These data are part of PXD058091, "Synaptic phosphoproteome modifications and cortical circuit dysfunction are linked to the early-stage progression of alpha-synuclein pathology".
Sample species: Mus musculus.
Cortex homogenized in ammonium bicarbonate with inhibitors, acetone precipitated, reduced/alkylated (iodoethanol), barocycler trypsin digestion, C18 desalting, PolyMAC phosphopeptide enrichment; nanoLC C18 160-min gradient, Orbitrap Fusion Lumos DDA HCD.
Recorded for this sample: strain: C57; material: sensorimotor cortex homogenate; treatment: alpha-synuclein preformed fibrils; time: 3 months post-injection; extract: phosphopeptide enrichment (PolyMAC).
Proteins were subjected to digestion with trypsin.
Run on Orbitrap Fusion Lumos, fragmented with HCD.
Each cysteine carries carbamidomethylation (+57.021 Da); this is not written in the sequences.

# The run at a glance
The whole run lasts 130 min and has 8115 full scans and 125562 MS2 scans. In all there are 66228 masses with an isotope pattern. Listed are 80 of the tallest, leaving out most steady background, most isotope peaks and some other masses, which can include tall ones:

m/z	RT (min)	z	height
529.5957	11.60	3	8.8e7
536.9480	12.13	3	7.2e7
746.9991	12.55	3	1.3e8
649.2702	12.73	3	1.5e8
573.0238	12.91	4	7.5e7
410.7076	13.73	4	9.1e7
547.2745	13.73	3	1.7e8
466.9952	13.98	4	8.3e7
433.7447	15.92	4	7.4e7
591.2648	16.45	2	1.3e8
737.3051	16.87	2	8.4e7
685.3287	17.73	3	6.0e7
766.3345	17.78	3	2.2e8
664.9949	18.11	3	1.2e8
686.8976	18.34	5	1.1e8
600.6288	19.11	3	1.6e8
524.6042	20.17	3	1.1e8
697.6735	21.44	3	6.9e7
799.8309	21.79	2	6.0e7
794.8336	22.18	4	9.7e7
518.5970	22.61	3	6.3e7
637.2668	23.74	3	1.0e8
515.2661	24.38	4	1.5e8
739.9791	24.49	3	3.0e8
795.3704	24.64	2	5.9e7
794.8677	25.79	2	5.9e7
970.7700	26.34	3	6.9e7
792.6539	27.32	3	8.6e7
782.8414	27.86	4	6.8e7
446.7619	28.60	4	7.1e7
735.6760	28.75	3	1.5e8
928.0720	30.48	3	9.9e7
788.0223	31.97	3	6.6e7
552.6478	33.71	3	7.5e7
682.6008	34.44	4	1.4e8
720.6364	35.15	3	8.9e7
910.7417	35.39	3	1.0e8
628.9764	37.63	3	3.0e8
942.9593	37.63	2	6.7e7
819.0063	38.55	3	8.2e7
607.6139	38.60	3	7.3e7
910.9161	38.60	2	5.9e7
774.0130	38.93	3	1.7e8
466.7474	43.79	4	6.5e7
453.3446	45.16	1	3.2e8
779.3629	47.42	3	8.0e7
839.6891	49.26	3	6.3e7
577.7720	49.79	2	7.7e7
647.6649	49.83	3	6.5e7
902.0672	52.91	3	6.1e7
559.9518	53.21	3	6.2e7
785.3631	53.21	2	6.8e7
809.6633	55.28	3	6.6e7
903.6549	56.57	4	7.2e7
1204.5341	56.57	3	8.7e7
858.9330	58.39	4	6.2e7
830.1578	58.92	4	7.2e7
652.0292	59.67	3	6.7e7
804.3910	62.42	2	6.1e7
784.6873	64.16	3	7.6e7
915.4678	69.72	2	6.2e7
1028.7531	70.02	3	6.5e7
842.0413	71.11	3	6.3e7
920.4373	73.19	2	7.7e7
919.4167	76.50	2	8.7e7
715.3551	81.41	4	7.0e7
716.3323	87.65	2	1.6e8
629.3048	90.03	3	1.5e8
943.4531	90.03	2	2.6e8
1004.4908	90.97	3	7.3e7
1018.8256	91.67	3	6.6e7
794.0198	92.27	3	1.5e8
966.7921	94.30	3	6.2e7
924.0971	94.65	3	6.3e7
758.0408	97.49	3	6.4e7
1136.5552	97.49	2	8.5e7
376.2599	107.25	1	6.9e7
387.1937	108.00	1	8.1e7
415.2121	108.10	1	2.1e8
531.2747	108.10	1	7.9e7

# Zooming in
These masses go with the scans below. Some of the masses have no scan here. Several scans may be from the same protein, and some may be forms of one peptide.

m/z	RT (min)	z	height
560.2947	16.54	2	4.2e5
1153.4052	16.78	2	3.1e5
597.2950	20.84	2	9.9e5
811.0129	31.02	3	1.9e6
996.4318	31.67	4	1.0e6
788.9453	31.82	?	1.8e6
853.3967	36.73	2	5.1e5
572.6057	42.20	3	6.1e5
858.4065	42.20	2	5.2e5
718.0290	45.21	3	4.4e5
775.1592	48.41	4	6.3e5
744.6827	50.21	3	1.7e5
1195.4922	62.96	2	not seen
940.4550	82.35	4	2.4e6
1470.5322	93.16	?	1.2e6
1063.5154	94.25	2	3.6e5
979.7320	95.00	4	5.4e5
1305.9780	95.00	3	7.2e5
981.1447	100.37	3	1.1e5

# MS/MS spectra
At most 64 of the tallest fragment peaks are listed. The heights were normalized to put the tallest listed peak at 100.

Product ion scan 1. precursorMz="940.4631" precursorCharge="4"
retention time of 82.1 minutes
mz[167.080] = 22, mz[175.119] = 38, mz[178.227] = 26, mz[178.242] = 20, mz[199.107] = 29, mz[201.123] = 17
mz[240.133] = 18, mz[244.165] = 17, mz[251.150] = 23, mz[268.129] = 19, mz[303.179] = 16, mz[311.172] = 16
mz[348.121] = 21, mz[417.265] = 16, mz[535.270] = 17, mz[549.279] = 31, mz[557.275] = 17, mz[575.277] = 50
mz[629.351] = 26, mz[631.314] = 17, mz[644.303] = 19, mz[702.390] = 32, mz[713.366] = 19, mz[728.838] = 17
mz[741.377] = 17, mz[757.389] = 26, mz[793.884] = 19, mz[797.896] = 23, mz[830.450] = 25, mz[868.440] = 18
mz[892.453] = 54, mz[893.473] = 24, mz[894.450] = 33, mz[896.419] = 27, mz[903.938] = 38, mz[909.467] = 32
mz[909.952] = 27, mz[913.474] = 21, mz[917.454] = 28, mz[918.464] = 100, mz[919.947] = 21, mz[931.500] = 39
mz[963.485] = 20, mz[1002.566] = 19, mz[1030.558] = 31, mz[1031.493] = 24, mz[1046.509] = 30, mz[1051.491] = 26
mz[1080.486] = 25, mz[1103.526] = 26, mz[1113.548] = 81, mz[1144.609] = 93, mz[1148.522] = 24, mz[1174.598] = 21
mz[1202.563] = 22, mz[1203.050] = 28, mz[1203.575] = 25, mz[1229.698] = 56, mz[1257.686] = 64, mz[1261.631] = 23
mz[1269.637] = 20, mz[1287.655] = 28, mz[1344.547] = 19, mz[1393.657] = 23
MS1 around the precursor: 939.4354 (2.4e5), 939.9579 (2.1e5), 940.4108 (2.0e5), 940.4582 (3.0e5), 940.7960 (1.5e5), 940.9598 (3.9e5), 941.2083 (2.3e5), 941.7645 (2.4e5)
Likeliest peptide: RLFLGDQTVNLPTSGPGTPDSIEGVSQHLS(+79.97)PESSR
Conf.: probable
Peak labels:
1144.609: b10+
1257.686: b11+
1229.698: a11+
575.277: y5+
931.500: b8+
903.938: y17-H3PO4++
175.119: y1+
894.450: y8-H3PO4+
702.390: b6+
1030.558: b9+
1203.050: y23++
757.389: y7-H3PO4+
629.351: b11++
1103.526: y22-H3PO4++
1080.486: y20++
830.450: b7+
1031.493: y20-H3PO4++
797.896: y15-H3PO4++
1202.563: y24-H3PO4++
1002.566: a9+
644.303: y6-H3PO4+
557.275: y5-H2O+
417.265: b3+

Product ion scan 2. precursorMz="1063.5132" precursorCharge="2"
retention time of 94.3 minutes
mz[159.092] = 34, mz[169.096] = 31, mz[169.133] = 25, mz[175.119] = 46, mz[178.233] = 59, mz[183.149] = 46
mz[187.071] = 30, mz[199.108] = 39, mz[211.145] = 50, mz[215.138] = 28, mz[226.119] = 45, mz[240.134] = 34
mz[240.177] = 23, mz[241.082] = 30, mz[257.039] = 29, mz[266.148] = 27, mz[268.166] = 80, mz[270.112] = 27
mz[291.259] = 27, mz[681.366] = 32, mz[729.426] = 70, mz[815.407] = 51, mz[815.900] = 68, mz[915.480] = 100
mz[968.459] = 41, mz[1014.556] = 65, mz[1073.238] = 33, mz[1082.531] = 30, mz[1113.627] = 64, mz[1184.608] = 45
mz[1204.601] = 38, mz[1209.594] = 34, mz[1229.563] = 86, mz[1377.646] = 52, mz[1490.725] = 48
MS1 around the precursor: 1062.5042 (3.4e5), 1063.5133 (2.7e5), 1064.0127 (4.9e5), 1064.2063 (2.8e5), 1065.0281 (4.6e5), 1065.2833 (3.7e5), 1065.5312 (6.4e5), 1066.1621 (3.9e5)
Likeliest peptide: LTALSSRVGEVEQEAET(+79.97)AR
Conf.: probable
Peak labels:
268.166: b3-H2O+
729.426: b7+
1014.556: b10+
1113.627: b11+
175.119: y1+
215.138: b2+

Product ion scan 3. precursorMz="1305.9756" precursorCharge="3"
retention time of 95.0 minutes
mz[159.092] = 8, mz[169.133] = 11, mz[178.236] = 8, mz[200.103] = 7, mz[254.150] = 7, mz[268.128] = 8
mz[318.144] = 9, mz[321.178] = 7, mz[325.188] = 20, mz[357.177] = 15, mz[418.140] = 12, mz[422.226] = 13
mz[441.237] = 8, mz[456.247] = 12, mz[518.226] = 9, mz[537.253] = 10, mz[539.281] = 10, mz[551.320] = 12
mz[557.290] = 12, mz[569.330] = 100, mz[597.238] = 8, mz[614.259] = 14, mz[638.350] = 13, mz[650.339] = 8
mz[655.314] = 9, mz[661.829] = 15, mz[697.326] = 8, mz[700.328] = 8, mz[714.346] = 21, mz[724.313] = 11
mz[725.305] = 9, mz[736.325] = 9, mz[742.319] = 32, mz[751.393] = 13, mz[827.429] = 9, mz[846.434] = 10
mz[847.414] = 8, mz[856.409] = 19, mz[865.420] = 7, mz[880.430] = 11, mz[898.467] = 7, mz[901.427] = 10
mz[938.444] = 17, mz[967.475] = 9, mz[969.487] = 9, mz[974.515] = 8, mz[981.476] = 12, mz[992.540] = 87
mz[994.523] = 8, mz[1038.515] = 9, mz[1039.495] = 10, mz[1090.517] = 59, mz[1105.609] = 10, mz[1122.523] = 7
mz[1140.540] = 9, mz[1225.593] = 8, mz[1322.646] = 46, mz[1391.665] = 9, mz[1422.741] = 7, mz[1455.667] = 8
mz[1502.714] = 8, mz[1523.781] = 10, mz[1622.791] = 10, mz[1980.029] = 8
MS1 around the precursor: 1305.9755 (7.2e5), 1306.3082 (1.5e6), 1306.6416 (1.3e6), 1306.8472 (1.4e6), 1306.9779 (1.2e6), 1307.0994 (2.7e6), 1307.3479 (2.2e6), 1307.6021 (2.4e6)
Likeliest peptide: QCEPVQPVTTWEIASLPSTAVTSETLPGSLS(+79.97)PPVEK
Conf.: probable
Peak labels:
569.330: y5+
992.540: y10-H3PO4+
1090.517: y10+
742.319: b6+
714.346: int(PVTTWE)
325.188: int(PVQ)
938.444: b8+
357.177: int(PSTA)
614.259: b5+
638.350: y6-H3PO4+
456.247: int(PSTAV)
551.320: y5-H2O+
557.290: int(PSTAVT)
418.140: b3+
981.476: y19-H2O++
724.313: b6-H2O+
537.253: y10-NH3++
1105.609: y11-H3PO4+
1523.781: y15-H3PO4+
1039.495: b9+
518.226: int(TTWE)
1140.540: b10+
725.305: b6-NH3+
736.325: y6+
159.092: Imm-W
441.237: int(ETLP)
597.238: b5-NH3+
1502.714: y14-H2O+
1455.667: b12+
1422.741: y14-H3PO4+
1122.523: b10-H2O+

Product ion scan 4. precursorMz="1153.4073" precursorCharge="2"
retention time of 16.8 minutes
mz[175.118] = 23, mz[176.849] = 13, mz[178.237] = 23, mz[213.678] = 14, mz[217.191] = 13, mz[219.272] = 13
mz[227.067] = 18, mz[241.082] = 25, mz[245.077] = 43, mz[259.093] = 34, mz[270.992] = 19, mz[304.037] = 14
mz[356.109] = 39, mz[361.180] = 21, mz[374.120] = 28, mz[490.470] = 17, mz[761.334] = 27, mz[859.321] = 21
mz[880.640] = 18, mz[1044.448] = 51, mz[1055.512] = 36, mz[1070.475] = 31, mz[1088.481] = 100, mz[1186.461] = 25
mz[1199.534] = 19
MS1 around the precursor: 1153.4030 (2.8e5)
Likeliest peptide: EDEEEDEDEPTETETS(+79.97)GER
Conf.: possible
Other candidates: EDEEEDEDEPTETET(+79.97)SGER [unlikely]; EDEEEDEDEPTET(+79.97)ETSGER [unlikely]
The doubt is over which residue is modified.
Peak labels for the first candidate:
1088.481: y10-H3PO4+
245.077: b2+
356.109: b3-H2O+
259.093: int(EE)
374.120: b3+
761.334: y7-H3PO4+
1186.461: y10+
241.082: int(EE-H2O)
175.118: y1+
361.180: y3+
859.321: y7+
227.067: b2-H2O+

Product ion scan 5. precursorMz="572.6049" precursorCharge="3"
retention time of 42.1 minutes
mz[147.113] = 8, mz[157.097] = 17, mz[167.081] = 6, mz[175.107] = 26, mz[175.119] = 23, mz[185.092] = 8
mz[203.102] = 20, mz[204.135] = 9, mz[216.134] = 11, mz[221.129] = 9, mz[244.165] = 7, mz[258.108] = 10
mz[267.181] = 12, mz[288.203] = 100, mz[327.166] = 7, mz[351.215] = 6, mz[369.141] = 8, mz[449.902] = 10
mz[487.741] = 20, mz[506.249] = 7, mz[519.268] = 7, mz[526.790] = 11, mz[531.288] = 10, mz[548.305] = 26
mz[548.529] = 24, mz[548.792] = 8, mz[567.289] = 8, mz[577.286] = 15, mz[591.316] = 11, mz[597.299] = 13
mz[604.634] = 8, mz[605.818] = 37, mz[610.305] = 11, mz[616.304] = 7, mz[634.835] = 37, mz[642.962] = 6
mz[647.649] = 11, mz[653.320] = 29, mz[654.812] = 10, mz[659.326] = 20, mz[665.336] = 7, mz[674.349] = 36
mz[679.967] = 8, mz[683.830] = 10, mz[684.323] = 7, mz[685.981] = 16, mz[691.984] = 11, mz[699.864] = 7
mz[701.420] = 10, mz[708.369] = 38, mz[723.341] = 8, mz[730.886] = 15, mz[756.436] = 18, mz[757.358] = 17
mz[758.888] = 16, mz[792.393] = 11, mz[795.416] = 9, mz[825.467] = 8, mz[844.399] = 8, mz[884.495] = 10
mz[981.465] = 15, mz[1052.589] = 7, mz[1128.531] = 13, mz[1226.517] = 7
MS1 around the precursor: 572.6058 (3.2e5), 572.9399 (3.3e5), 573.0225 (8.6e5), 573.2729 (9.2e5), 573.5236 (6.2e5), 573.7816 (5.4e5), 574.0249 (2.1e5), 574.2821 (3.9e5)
Likeliest peptide: TTFSENLS(+79.97)PKQDIR
Conf.: confident
Peak labels:
288.203: y2+
708.369: y12-H3PO4++
634.835: y11-H3PO4++
175.107: a2+
175.119: y1+
203.102: b2+
756.436: y6+
757.358: y12++
758.888: y13-H3PO4++
526.790: y9-H3PO4++
591.316: y10-H3PO4++
683.830: y11++
531.288: y4+
185.092: b2-H2O+
825.467: y7-H3PO4+
1052.589: y9-H3PO4+

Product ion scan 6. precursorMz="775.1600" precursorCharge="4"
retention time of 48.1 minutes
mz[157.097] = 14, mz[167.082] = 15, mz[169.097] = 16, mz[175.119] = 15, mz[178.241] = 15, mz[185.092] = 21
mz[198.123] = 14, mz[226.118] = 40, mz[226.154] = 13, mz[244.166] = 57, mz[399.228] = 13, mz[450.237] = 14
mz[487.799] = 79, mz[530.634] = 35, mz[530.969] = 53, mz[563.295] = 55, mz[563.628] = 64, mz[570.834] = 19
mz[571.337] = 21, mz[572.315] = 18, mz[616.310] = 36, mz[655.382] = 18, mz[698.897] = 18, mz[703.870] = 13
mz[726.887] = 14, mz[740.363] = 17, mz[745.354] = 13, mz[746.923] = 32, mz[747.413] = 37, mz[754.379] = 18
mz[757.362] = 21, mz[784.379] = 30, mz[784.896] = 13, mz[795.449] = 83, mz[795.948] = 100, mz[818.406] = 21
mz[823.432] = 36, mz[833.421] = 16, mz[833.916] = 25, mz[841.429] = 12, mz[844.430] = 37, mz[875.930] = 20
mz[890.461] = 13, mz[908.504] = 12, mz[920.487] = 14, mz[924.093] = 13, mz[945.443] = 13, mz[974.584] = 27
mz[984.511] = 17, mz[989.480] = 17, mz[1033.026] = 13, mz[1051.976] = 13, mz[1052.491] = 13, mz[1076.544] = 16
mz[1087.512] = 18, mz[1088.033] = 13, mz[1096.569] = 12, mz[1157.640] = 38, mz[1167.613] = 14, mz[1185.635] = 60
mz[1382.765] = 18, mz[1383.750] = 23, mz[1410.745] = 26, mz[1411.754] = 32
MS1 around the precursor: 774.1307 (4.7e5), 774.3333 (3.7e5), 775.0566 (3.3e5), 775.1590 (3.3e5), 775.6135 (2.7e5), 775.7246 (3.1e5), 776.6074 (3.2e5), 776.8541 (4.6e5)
Likeliest peptide: AATATRPPGPPPAPQPPSPAPS(+79.97)PPPRPALAR
Conf.: probable
Peak labels:
795.948: y16-H3PO4++ 13C
795.449: y16-H3PO4++
487.799: y9++
563.628: y16+++ 13C
1185.635: b13+
563.295: y16+++
226.118: b3-H2O+
1157.640: a13+
844.430: y16++
823.432: b9+
1411.754: b15+ 13C
746.923: y15-H3PO4++
974.584: y9+
1410.745: b15+
571.337: y11-H3PO4++ 13C
570.834: y11-H3PO4++
572.315: b6+
175.119: y1+
1167.613: b13-H2O+
450.237: int(PPSPA)
920.487: b10+
703.870: y13++
1096.569: b12-H2O+

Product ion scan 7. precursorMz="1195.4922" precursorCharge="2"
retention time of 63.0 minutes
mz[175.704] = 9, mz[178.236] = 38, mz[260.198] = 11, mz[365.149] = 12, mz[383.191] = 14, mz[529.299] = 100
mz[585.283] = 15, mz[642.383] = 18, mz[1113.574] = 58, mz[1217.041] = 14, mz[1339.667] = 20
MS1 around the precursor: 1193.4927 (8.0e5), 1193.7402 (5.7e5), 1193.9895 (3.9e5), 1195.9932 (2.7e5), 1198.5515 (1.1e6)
Likeliest peptide: SDDGLS(+79.97)AASS(+79.97)PEPGTSELPGDLK
Conf.: unlikely
Other candidates: S(+79.97)DDGLSAASS(+79.97)PEPGTSELPGDLK [unlikely]; SDDGLSAAS(+79.97)S(+79.97)PEPGTSELPGDLK [unlikely]
The doubt is over which residue is modified.
Peak labels for the first candidate:
529.299: y5+
1113.574: y11+
1339.667: y13+
642.383: y6+
383.191: int(LPGD)
260.198: y2+

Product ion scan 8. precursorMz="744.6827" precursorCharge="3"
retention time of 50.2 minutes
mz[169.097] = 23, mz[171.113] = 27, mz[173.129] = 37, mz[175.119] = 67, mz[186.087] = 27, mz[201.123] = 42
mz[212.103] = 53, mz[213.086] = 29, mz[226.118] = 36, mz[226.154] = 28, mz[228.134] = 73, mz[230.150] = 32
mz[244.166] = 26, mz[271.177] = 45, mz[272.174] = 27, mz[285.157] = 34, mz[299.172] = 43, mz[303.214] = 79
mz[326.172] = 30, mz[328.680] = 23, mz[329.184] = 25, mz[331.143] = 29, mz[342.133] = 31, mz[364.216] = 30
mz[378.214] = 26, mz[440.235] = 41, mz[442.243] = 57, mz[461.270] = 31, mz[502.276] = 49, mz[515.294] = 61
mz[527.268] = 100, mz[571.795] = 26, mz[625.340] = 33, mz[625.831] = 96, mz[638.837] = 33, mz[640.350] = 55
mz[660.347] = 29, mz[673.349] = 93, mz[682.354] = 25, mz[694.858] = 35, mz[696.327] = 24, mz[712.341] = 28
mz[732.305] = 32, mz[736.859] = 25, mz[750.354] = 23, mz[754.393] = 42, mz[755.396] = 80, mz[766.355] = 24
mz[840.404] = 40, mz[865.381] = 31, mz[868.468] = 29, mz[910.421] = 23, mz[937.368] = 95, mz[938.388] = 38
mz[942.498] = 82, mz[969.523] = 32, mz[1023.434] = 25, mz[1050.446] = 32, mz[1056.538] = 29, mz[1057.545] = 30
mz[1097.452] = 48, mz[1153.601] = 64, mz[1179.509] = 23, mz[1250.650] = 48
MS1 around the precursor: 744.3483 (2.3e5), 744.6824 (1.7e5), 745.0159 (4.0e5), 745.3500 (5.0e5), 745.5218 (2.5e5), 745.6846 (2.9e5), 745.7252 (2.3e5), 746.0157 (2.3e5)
Likeliest peptide: LGGAVEDSSS(+79.97)PPSTLNLSGAHR
Conf.: possible
Other candidates: LGGAVEDSS(+79.97)SPPSTLNLSGAHR [unlikely]; LGGAVEDS(+79.97)SSPPSTLNLSGAHR [unlikely]
The doubt is over which residue is modified.
Peak labels for the first candidate:
527.268: y5+
228.134: b3+
175.119: y1+
640.350: y6+
271.177: a4+
299.172: b4+
754.393: y7+
440.235: y4+
625.340: y12++
171.113: b2+

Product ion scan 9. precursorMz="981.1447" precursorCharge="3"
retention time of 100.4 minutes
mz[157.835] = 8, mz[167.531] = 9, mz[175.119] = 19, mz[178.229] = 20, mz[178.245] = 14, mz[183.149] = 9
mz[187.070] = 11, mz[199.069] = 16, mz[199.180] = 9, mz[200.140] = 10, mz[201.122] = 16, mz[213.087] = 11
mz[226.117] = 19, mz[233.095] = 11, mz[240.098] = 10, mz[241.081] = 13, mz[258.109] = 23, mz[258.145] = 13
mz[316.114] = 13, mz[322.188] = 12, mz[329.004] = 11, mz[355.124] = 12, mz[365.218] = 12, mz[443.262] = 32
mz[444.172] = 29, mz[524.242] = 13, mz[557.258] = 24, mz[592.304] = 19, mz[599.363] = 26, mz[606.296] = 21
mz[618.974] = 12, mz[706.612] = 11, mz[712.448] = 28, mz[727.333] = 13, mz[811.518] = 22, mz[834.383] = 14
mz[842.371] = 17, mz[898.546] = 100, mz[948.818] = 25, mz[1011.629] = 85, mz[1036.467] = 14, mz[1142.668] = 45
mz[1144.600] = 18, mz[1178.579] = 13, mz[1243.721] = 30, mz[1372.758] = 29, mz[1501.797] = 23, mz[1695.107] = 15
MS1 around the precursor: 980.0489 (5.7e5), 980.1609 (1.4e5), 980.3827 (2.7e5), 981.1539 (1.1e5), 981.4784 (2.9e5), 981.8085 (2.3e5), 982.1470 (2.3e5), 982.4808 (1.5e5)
Likeliest peptide: ADEQLKQS(+79.97)LSEMEETMLSVLRPAQK
Conf.: possible
Other candidates: ADEQLKQSLS(+79.97)EMEETMLSVLRPAQK [possible]
The doubt is over which residue is modified.
Peak labels for the first candidate:
898.546: y8+
1011.629: y9+
1142.668: y10+
443.262: y4+
1243.721: y11+
444.172: b4+
1372.758: y12+
712.448: y6+
599.363: y5+
557.258: b5+
1501.797: y13+
258.109: int(EQ)
811.518: y7+
606.296: b11-H3PO4++
201.122: int(LS)
316.114: b3+
258.145: y2-NH3+
233.095: int(TM)
187.070: b2+
240.098: int(EQ-H2O)

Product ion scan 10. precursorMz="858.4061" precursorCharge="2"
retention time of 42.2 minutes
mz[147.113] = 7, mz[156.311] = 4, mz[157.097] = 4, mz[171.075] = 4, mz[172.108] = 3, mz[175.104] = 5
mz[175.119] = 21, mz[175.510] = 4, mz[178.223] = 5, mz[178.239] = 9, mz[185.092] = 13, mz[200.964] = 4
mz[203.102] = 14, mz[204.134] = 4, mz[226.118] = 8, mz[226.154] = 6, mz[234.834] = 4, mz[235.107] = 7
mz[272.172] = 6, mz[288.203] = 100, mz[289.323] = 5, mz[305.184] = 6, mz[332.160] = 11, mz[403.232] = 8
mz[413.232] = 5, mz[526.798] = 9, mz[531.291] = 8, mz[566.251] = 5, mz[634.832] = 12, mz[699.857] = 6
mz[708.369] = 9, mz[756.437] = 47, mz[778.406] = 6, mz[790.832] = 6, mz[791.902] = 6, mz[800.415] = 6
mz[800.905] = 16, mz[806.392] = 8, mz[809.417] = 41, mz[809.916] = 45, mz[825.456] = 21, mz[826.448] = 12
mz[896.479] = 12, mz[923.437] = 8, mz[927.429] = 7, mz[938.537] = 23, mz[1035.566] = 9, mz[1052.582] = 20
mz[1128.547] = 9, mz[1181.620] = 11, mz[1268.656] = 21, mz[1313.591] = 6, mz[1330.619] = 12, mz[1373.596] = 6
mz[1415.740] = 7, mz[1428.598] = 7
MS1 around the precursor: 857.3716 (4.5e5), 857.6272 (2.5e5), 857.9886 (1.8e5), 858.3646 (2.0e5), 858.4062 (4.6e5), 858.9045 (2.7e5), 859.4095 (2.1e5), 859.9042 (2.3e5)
The same neutral mass as scan 5, at another charge and at about the same time. Shared peaks include scan 5's b2+, y1+, y2+, y4+ and y6+.
Likeliest peptide: TTFSENLS(+79.97)PKQDIR
Conf.: confident
Peak labels:
288.203: y2+
756.437: y6+
809.916: p-H3PO4++ 13C
809.417: p-H3PO4++
938.537: y8-H3PO4+
1268.656: y11-H3PO4+
175.119: y1+
825.456: y7-H3PO4+
1052.582: y9-H3PO4+
203.102: b2+
185.092: b2-H2O+
634.832: y11-H3PO4++
1330.619: b12-H3PO4+
332.160: b3-H2O+
1181.620: y10-H3PO4+
708.369: y12-H3PO4++
526.798: y9-H3PO4++
403.232: y3+
923.437: y7+
531.291: y4+
235.107: int(FS)
1415.740: y12-H3PO4+
1428.598: b12+
1313.591: b11+
226.154: int(PK)
413.232: y7-H3PO4++
566.251: b5+
175.104: a2+

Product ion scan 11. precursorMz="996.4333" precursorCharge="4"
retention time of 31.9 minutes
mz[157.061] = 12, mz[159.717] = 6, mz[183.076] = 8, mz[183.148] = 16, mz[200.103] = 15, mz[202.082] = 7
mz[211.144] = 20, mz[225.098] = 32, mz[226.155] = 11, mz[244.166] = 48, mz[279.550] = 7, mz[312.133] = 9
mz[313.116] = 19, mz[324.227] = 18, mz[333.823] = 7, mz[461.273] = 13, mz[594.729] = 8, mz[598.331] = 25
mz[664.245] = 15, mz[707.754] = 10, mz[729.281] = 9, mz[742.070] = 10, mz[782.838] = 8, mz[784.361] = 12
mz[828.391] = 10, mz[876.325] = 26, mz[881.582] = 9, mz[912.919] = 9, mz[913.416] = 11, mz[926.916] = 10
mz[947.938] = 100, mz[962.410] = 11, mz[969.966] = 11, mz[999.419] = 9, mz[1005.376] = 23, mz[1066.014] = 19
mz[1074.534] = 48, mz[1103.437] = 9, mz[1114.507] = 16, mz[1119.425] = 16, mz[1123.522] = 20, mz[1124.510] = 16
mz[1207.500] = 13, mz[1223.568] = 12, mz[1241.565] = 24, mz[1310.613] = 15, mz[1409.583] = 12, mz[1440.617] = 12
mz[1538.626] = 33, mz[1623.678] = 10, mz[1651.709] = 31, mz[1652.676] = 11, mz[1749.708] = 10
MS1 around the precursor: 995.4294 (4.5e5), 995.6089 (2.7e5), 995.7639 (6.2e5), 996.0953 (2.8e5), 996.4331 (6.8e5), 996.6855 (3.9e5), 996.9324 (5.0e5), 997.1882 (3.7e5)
Likeliest peptide: SHSSSSSSEENSSSSAAQPLLAGEKES(+79.97)PSSAADDHSVQK
Conf.: likely
Other candidates: SHSSSSSSEENSSSSAAQPLLAGEKESPSS(+79.97)AADDHSVQK [unlikely]
The doubt is over which residue is modified.
Peak labels for the first candidate:
1074.534: y21-H3PO4++
225.098: b2+
876.325: b9+
598.331: y5+
1241.565: y12+
1005.376: b10+
1123.522: y21++
324.227: int(PLL)
1114.507: y21-H2O++
1119.425: b11+
1310.613: y13-H3PO4+
461.273: y4+
784.361: y15-H3PO4++
1223.568: b25++
913.416: y18-H3PO4++ 13C
828.391: y7+
912.919: y18-H3PO4++
312.133: b3+
729.281: b8-H2O+
594.729: b12-H2O++

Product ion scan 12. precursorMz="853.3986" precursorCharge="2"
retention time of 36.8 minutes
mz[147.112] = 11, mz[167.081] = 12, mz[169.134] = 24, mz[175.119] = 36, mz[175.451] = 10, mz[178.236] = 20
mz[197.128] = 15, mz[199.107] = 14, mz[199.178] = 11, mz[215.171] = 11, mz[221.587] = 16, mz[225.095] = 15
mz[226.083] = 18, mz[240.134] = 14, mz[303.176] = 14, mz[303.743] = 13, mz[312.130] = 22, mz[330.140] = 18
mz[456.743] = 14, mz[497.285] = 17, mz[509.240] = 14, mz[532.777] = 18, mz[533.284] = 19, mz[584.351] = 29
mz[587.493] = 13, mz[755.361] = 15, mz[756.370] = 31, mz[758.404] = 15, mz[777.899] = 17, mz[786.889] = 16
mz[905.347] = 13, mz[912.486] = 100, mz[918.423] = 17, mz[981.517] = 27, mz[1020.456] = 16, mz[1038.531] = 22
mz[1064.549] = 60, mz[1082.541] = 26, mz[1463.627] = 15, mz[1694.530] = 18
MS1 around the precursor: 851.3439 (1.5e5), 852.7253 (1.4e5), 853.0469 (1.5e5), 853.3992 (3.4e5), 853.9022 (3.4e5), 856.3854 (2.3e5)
Likeliest peptide: QNSPVTS(+79.97)PGSSPLAQR
Conf.: probable
Peak labels:
912.486: y9+
175.119: y1+
584.351: y5+
981.517: y10-H3PO4+
1082.541: y11-H3PO4+
169.134: int(PV-CO)
312.130: b3-H2O+
330.140: b3+
226.083: b2-NH3+
758.404: y7+
225.095: b2-H2O+
197.128: int(PV)
509.240: b5-NH3+
303.176: y2+
456.743: y9++

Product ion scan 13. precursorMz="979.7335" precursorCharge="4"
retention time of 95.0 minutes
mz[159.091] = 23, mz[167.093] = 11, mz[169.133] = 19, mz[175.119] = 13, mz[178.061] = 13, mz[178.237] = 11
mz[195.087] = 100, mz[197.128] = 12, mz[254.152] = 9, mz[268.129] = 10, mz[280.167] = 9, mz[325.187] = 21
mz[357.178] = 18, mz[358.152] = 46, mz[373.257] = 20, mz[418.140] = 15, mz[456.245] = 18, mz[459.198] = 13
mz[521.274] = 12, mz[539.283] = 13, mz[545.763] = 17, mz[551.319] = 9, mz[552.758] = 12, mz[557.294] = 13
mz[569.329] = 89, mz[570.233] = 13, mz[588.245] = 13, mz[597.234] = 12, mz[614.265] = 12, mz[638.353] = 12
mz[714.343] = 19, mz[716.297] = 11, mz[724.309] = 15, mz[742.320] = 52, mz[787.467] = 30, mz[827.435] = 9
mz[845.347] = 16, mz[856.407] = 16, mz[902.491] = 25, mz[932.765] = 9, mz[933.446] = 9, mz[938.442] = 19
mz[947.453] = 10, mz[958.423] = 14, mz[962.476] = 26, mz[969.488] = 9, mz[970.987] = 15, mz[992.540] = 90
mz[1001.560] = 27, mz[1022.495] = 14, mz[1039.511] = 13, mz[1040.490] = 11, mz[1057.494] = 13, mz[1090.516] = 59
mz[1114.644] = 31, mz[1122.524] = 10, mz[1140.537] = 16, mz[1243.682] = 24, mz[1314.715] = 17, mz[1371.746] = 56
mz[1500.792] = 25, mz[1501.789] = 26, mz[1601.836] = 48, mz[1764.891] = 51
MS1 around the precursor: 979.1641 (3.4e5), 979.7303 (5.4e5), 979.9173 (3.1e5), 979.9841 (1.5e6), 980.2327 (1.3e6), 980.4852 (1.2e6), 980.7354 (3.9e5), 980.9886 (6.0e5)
Same neutral mass as scan 3, in a different charge state and at about the same time. Shared peaks include that scan's b3+, b5+, b6+, b8+, b10+, y5+ and y10+.
Likeliest peptide: QCEPVQPVTTWEIASLPSTAVTSETLPGSLS(+79.97)PPVEK
Conf.: possible
Peak labels:
992.540: y10-H3PO4+
569.329: y5+
1090.516: y10+
742.320: b6+
159.091: Imm-W
325.187: int(PVQ)
714.343: int(PVTTWE)
938.442: b8+
456.245: int(PSTAV)
357.178: int(PSTA)
545.763: y10++
1140.537: b10+
724.309: b6-H2O+
418.140: b3+
557.294: int(PSTAVT)
638.353: y6-H3PO4+
614.265: b5+
597.234: b5-NH3+
1122.524: b10-H2O+
551.319: y5-H2O+

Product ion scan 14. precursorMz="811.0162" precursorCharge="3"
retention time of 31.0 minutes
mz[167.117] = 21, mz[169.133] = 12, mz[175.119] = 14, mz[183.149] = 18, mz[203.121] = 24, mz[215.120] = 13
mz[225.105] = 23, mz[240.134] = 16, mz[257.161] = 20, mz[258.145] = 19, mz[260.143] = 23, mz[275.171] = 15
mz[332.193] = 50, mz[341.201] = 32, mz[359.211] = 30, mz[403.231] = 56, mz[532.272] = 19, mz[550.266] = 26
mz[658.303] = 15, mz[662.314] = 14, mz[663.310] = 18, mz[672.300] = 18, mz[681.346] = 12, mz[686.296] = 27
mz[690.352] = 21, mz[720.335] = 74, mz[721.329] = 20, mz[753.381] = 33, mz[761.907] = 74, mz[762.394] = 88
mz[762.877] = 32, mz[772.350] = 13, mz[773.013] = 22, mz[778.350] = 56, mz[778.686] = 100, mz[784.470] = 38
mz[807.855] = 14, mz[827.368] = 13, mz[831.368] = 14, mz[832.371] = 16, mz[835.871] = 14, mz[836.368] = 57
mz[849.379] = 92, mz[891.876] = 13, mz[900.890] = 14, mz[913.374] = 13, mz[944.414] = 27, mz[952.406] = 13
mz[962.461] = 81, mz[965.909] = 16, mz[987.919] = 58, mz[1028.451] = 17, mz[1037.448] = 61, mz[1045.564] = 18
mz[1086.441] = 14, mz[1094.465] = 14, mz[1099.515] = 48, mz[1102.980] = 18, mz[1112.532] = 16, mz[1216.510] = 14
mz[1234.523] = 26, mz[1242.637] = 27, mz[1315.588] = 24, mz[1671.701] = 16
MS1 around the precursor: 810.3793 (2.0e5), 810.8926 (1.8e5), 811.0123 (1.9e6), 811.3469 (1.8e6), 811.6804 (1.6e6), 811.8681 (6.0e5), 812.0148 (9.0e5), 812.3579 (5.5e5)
Likeliest peptide: KMVSSEGS(+79.97)TESEHLEGMEAGQK
Conf.: likely
Other candidates: KMVSSEGST(+79.97)ESEHLEGMEAGQK [unlikely]
The doubt is over which residue is modified.
Peak labels for the first candidate:
778.686: p-H3PO4+++ 13C
849.379: y8+
962.461: y9+
720.335: y7+
1037.448: y20-H3PO4++
987.919: y19-H3PO4++
836.368: y16-H3PO4++
403.231: y4+
778.350: p-H3PO4+++
332.193: y3+
1099.515: y10+
341.201: b3-H2O+
359.211: b3+
944.414: y18-H3PO4++
686.296: b13-H3PO4++
550.266: y10++
1234.523: b12-H3PO4+
1315.588: y12+
260.143: b2+
257.161: y2-H2O+
258.145: y2-NH3+
532.272: y5+
663.310: y6+
1102.980: y21-H3PO4++
965.909: b18-H3PO4++
275.171: y2+
658.303: y12++
1086.441: y20++
662.314: b6+
835.871: b16-H3PO4++
807.855: y15-H3PO4++
831.368: y8-H2O+
900.890: y17-H3PO4++

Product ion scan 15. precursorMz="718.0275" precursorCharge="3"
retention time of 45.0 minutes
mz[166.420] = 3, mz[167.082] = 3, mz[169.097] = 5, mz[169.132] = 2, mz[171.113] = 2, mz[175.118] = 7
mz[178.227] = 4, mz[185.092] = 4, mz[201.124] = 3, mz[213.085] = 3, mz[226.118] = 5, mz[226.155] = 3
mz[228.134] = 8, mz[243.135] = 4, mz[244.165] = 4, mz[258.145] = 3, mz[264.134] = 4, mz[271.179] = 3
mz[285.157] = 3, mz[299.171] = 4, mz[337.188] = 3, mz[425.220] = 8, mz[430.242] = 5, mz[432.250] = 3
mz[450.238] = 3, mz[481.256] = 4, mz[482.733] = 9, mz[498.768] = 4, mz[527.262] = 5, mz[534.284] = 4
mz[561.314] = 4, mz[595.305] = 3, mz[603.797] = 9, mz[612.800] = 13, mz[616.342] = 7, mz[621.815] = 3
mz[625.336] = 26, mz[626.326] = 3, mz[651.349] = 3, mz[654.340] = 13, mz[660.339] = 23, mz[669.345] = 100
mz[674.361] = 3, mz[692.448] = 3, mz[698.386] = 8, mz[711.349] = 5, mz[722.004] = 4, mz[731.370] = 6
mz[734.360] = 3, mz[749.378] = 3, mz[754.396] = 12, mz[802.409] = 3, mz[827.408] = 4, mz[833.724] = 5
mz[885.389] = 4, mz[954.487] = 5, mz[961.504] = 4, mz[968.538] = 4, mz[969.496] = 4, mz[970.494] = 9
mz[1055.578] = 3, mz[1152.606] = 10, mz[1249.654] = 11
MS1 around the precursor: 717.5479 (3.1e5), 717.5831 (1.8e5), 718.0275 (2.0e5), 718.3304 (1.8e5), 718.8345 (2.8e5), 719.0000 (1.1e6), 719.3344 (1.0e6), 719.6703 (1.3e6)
Likeliest peptide: LGGAVEDSSSPPSTLNLSGAHR
Conf.: probable
Peak labels:
625.336: y12++
660.339: y13-NH3++
754.396: y7+
1249.654: y12+
1152.606: y11+
228.134: b3+
175.118: y1+
616.342: y12-H2O++
527.262: y5+
968.538: y9+
885.389: b10-H2O+
264.134: y5++
299.171: b4+
1055.578: y10+
258.145: int(LSG)
285.157: int(GGAV)
171.113: b2+

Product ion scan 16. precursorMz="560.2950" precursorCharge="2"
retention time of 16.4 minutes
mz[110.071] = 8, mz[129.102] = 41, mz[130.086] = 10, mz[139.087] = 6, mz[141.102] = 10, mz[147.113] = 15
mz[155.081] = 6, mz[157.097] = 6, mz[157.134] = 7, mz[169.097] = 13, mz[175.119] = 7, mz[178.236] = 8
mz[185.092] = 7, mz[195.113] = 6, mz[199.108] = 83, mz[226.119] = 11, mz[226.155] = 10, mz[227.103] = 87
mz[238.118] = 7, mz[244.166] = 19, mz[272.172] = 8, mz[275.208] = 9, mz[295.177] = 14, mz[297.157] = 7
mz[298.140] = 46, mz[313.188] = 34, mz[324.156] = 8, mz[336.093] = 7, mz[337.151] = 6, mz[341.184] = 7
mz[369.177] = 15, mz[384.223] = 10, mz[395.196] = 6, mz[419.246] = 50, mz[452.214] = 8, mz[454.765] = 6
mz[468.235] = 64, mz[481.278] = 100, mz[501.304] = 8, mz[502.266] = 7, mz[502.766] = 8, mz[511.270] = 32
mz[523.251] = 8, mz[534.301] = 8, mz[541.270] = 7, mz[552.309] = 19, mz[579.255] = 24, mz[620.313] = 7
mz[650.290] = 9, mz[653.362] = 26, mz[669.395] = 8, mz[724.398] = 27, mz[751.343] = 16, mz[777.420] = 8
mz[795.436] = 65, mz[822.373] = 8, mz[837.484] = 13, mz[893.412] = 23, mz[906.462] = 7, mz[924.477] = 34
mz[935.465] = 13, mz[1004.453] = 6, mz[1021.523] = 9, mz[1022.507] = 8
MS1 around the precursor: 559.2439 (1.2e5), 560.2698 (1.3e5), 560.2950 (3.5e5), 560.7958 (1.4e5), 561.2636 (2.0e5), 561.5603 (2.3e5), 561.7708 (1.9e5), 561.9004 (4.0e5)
Likeliest peptide: LAPAVS(+79.97)PEKK
Conf.: confident
Peak labels:
468.235: y8++
419.246: y8-H3PO4++
129.102: y1-H2O+
147.113: y1+
837.484: y8-H3PO4+
935.465: y8+
130.086: y1-NH3+
650.290: y5-H2O+
275.208: y2+
501.304: y4+
669.395: y6-H3PO4+
157.134: a2+
454.765: y9-H3PO4++

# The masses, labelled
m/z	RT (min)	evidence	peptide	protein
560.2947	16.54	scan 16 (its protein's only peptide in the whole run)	LAPAVS(+79.97)PEKK	Cys1 (rests on one peptide)
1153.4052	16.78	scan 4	EDEEEDEDEPTETETS(+79.97)GER (site uncertain)	Akt1s1
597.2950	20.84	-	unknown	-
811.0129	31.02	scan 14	KMVSSEGS(+79.97)TESEHLEGMEAGQK (site uncertain)	Ppfia2
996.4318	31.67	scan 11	SHSSSSSSEENSSSSAAQPLLAGEKES(+79.97)PSSAADDHSVQK (site uncertain)	Bltp1
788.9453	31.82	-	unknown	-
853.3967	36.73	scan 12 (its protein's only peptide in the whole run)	QNSPVTS(+79.97)PGSSPLAQR	Cblb (rests on one peptide)
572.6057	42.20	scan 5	TTFSENLS(+79.97)PKQDIR	Bltp1
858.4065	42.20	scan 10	TTFSENLS(+79.97)PKQDIR	Bltp1
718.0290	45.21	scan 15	LGGAVEDSSSPPSTLNLSGAHR	Atcay
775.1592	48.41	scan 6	AATATRPPGPPPAPQPPSPAPS(+79.97)PPPRPALAR	Akt1s1
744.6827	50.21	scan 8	LGGAVEDSSS(+79.97)PPSTLNLSGAHR (site uncertain)	Atcay
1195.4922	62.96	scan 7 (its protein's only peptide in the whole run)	SDDGLS(+79.97)AASS(+79.97)PEPGTSELPGDLK (only a guess)	Bcl11b, if the peptide is right (rests on one peptide)
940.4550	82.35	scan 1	RLFLGDQTVNLPTSGPGTPDSIEGVSQHLS(+79.97)PESSR	Bltp1
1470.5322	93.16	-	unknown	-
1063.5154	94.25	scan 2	LTALSSRVGEVEQEAET(+79.97)AR	Ppfia2
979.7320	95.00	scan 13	QCEPVQPVTTWEIASLPSTAVTSETLPGSLS(+79.97)PPVEK (uncertain)	Dlg1, if the peptide is right
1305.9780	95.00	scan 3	QCEPVQPVTTWEIASLPSTAVTSETLPGSLS(+79.97)PPVEK	Dlg1
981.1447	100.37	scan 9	ADEQLKQS(+79.97)LSEMEETMLSVLRPAQK (site uncertain)	Bltp1

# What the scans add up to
- Scans 1, 5, 9, 10 and 11: 4 peptides of Bridge-like lipid transfer protein family member 1 (Bltp1, A2AAE1). These scans cover residues 672-696, 1226-1264, 1674-1687 and 4279-4313 of its 5005 residues.
- Scans 2 and 14: 2 peptides of Liprin-alpha-2 (Ppfia2, Q8BSS9). These scans cover residues 229-250 and 291-309 of its 1257 residues.
- Scans 4 and 6: 2 peptides of Proline-rich AKT1 substrate 1 (Akt1s1, Q9D1F4). These scans cover residues 71-120 of its 257 residues.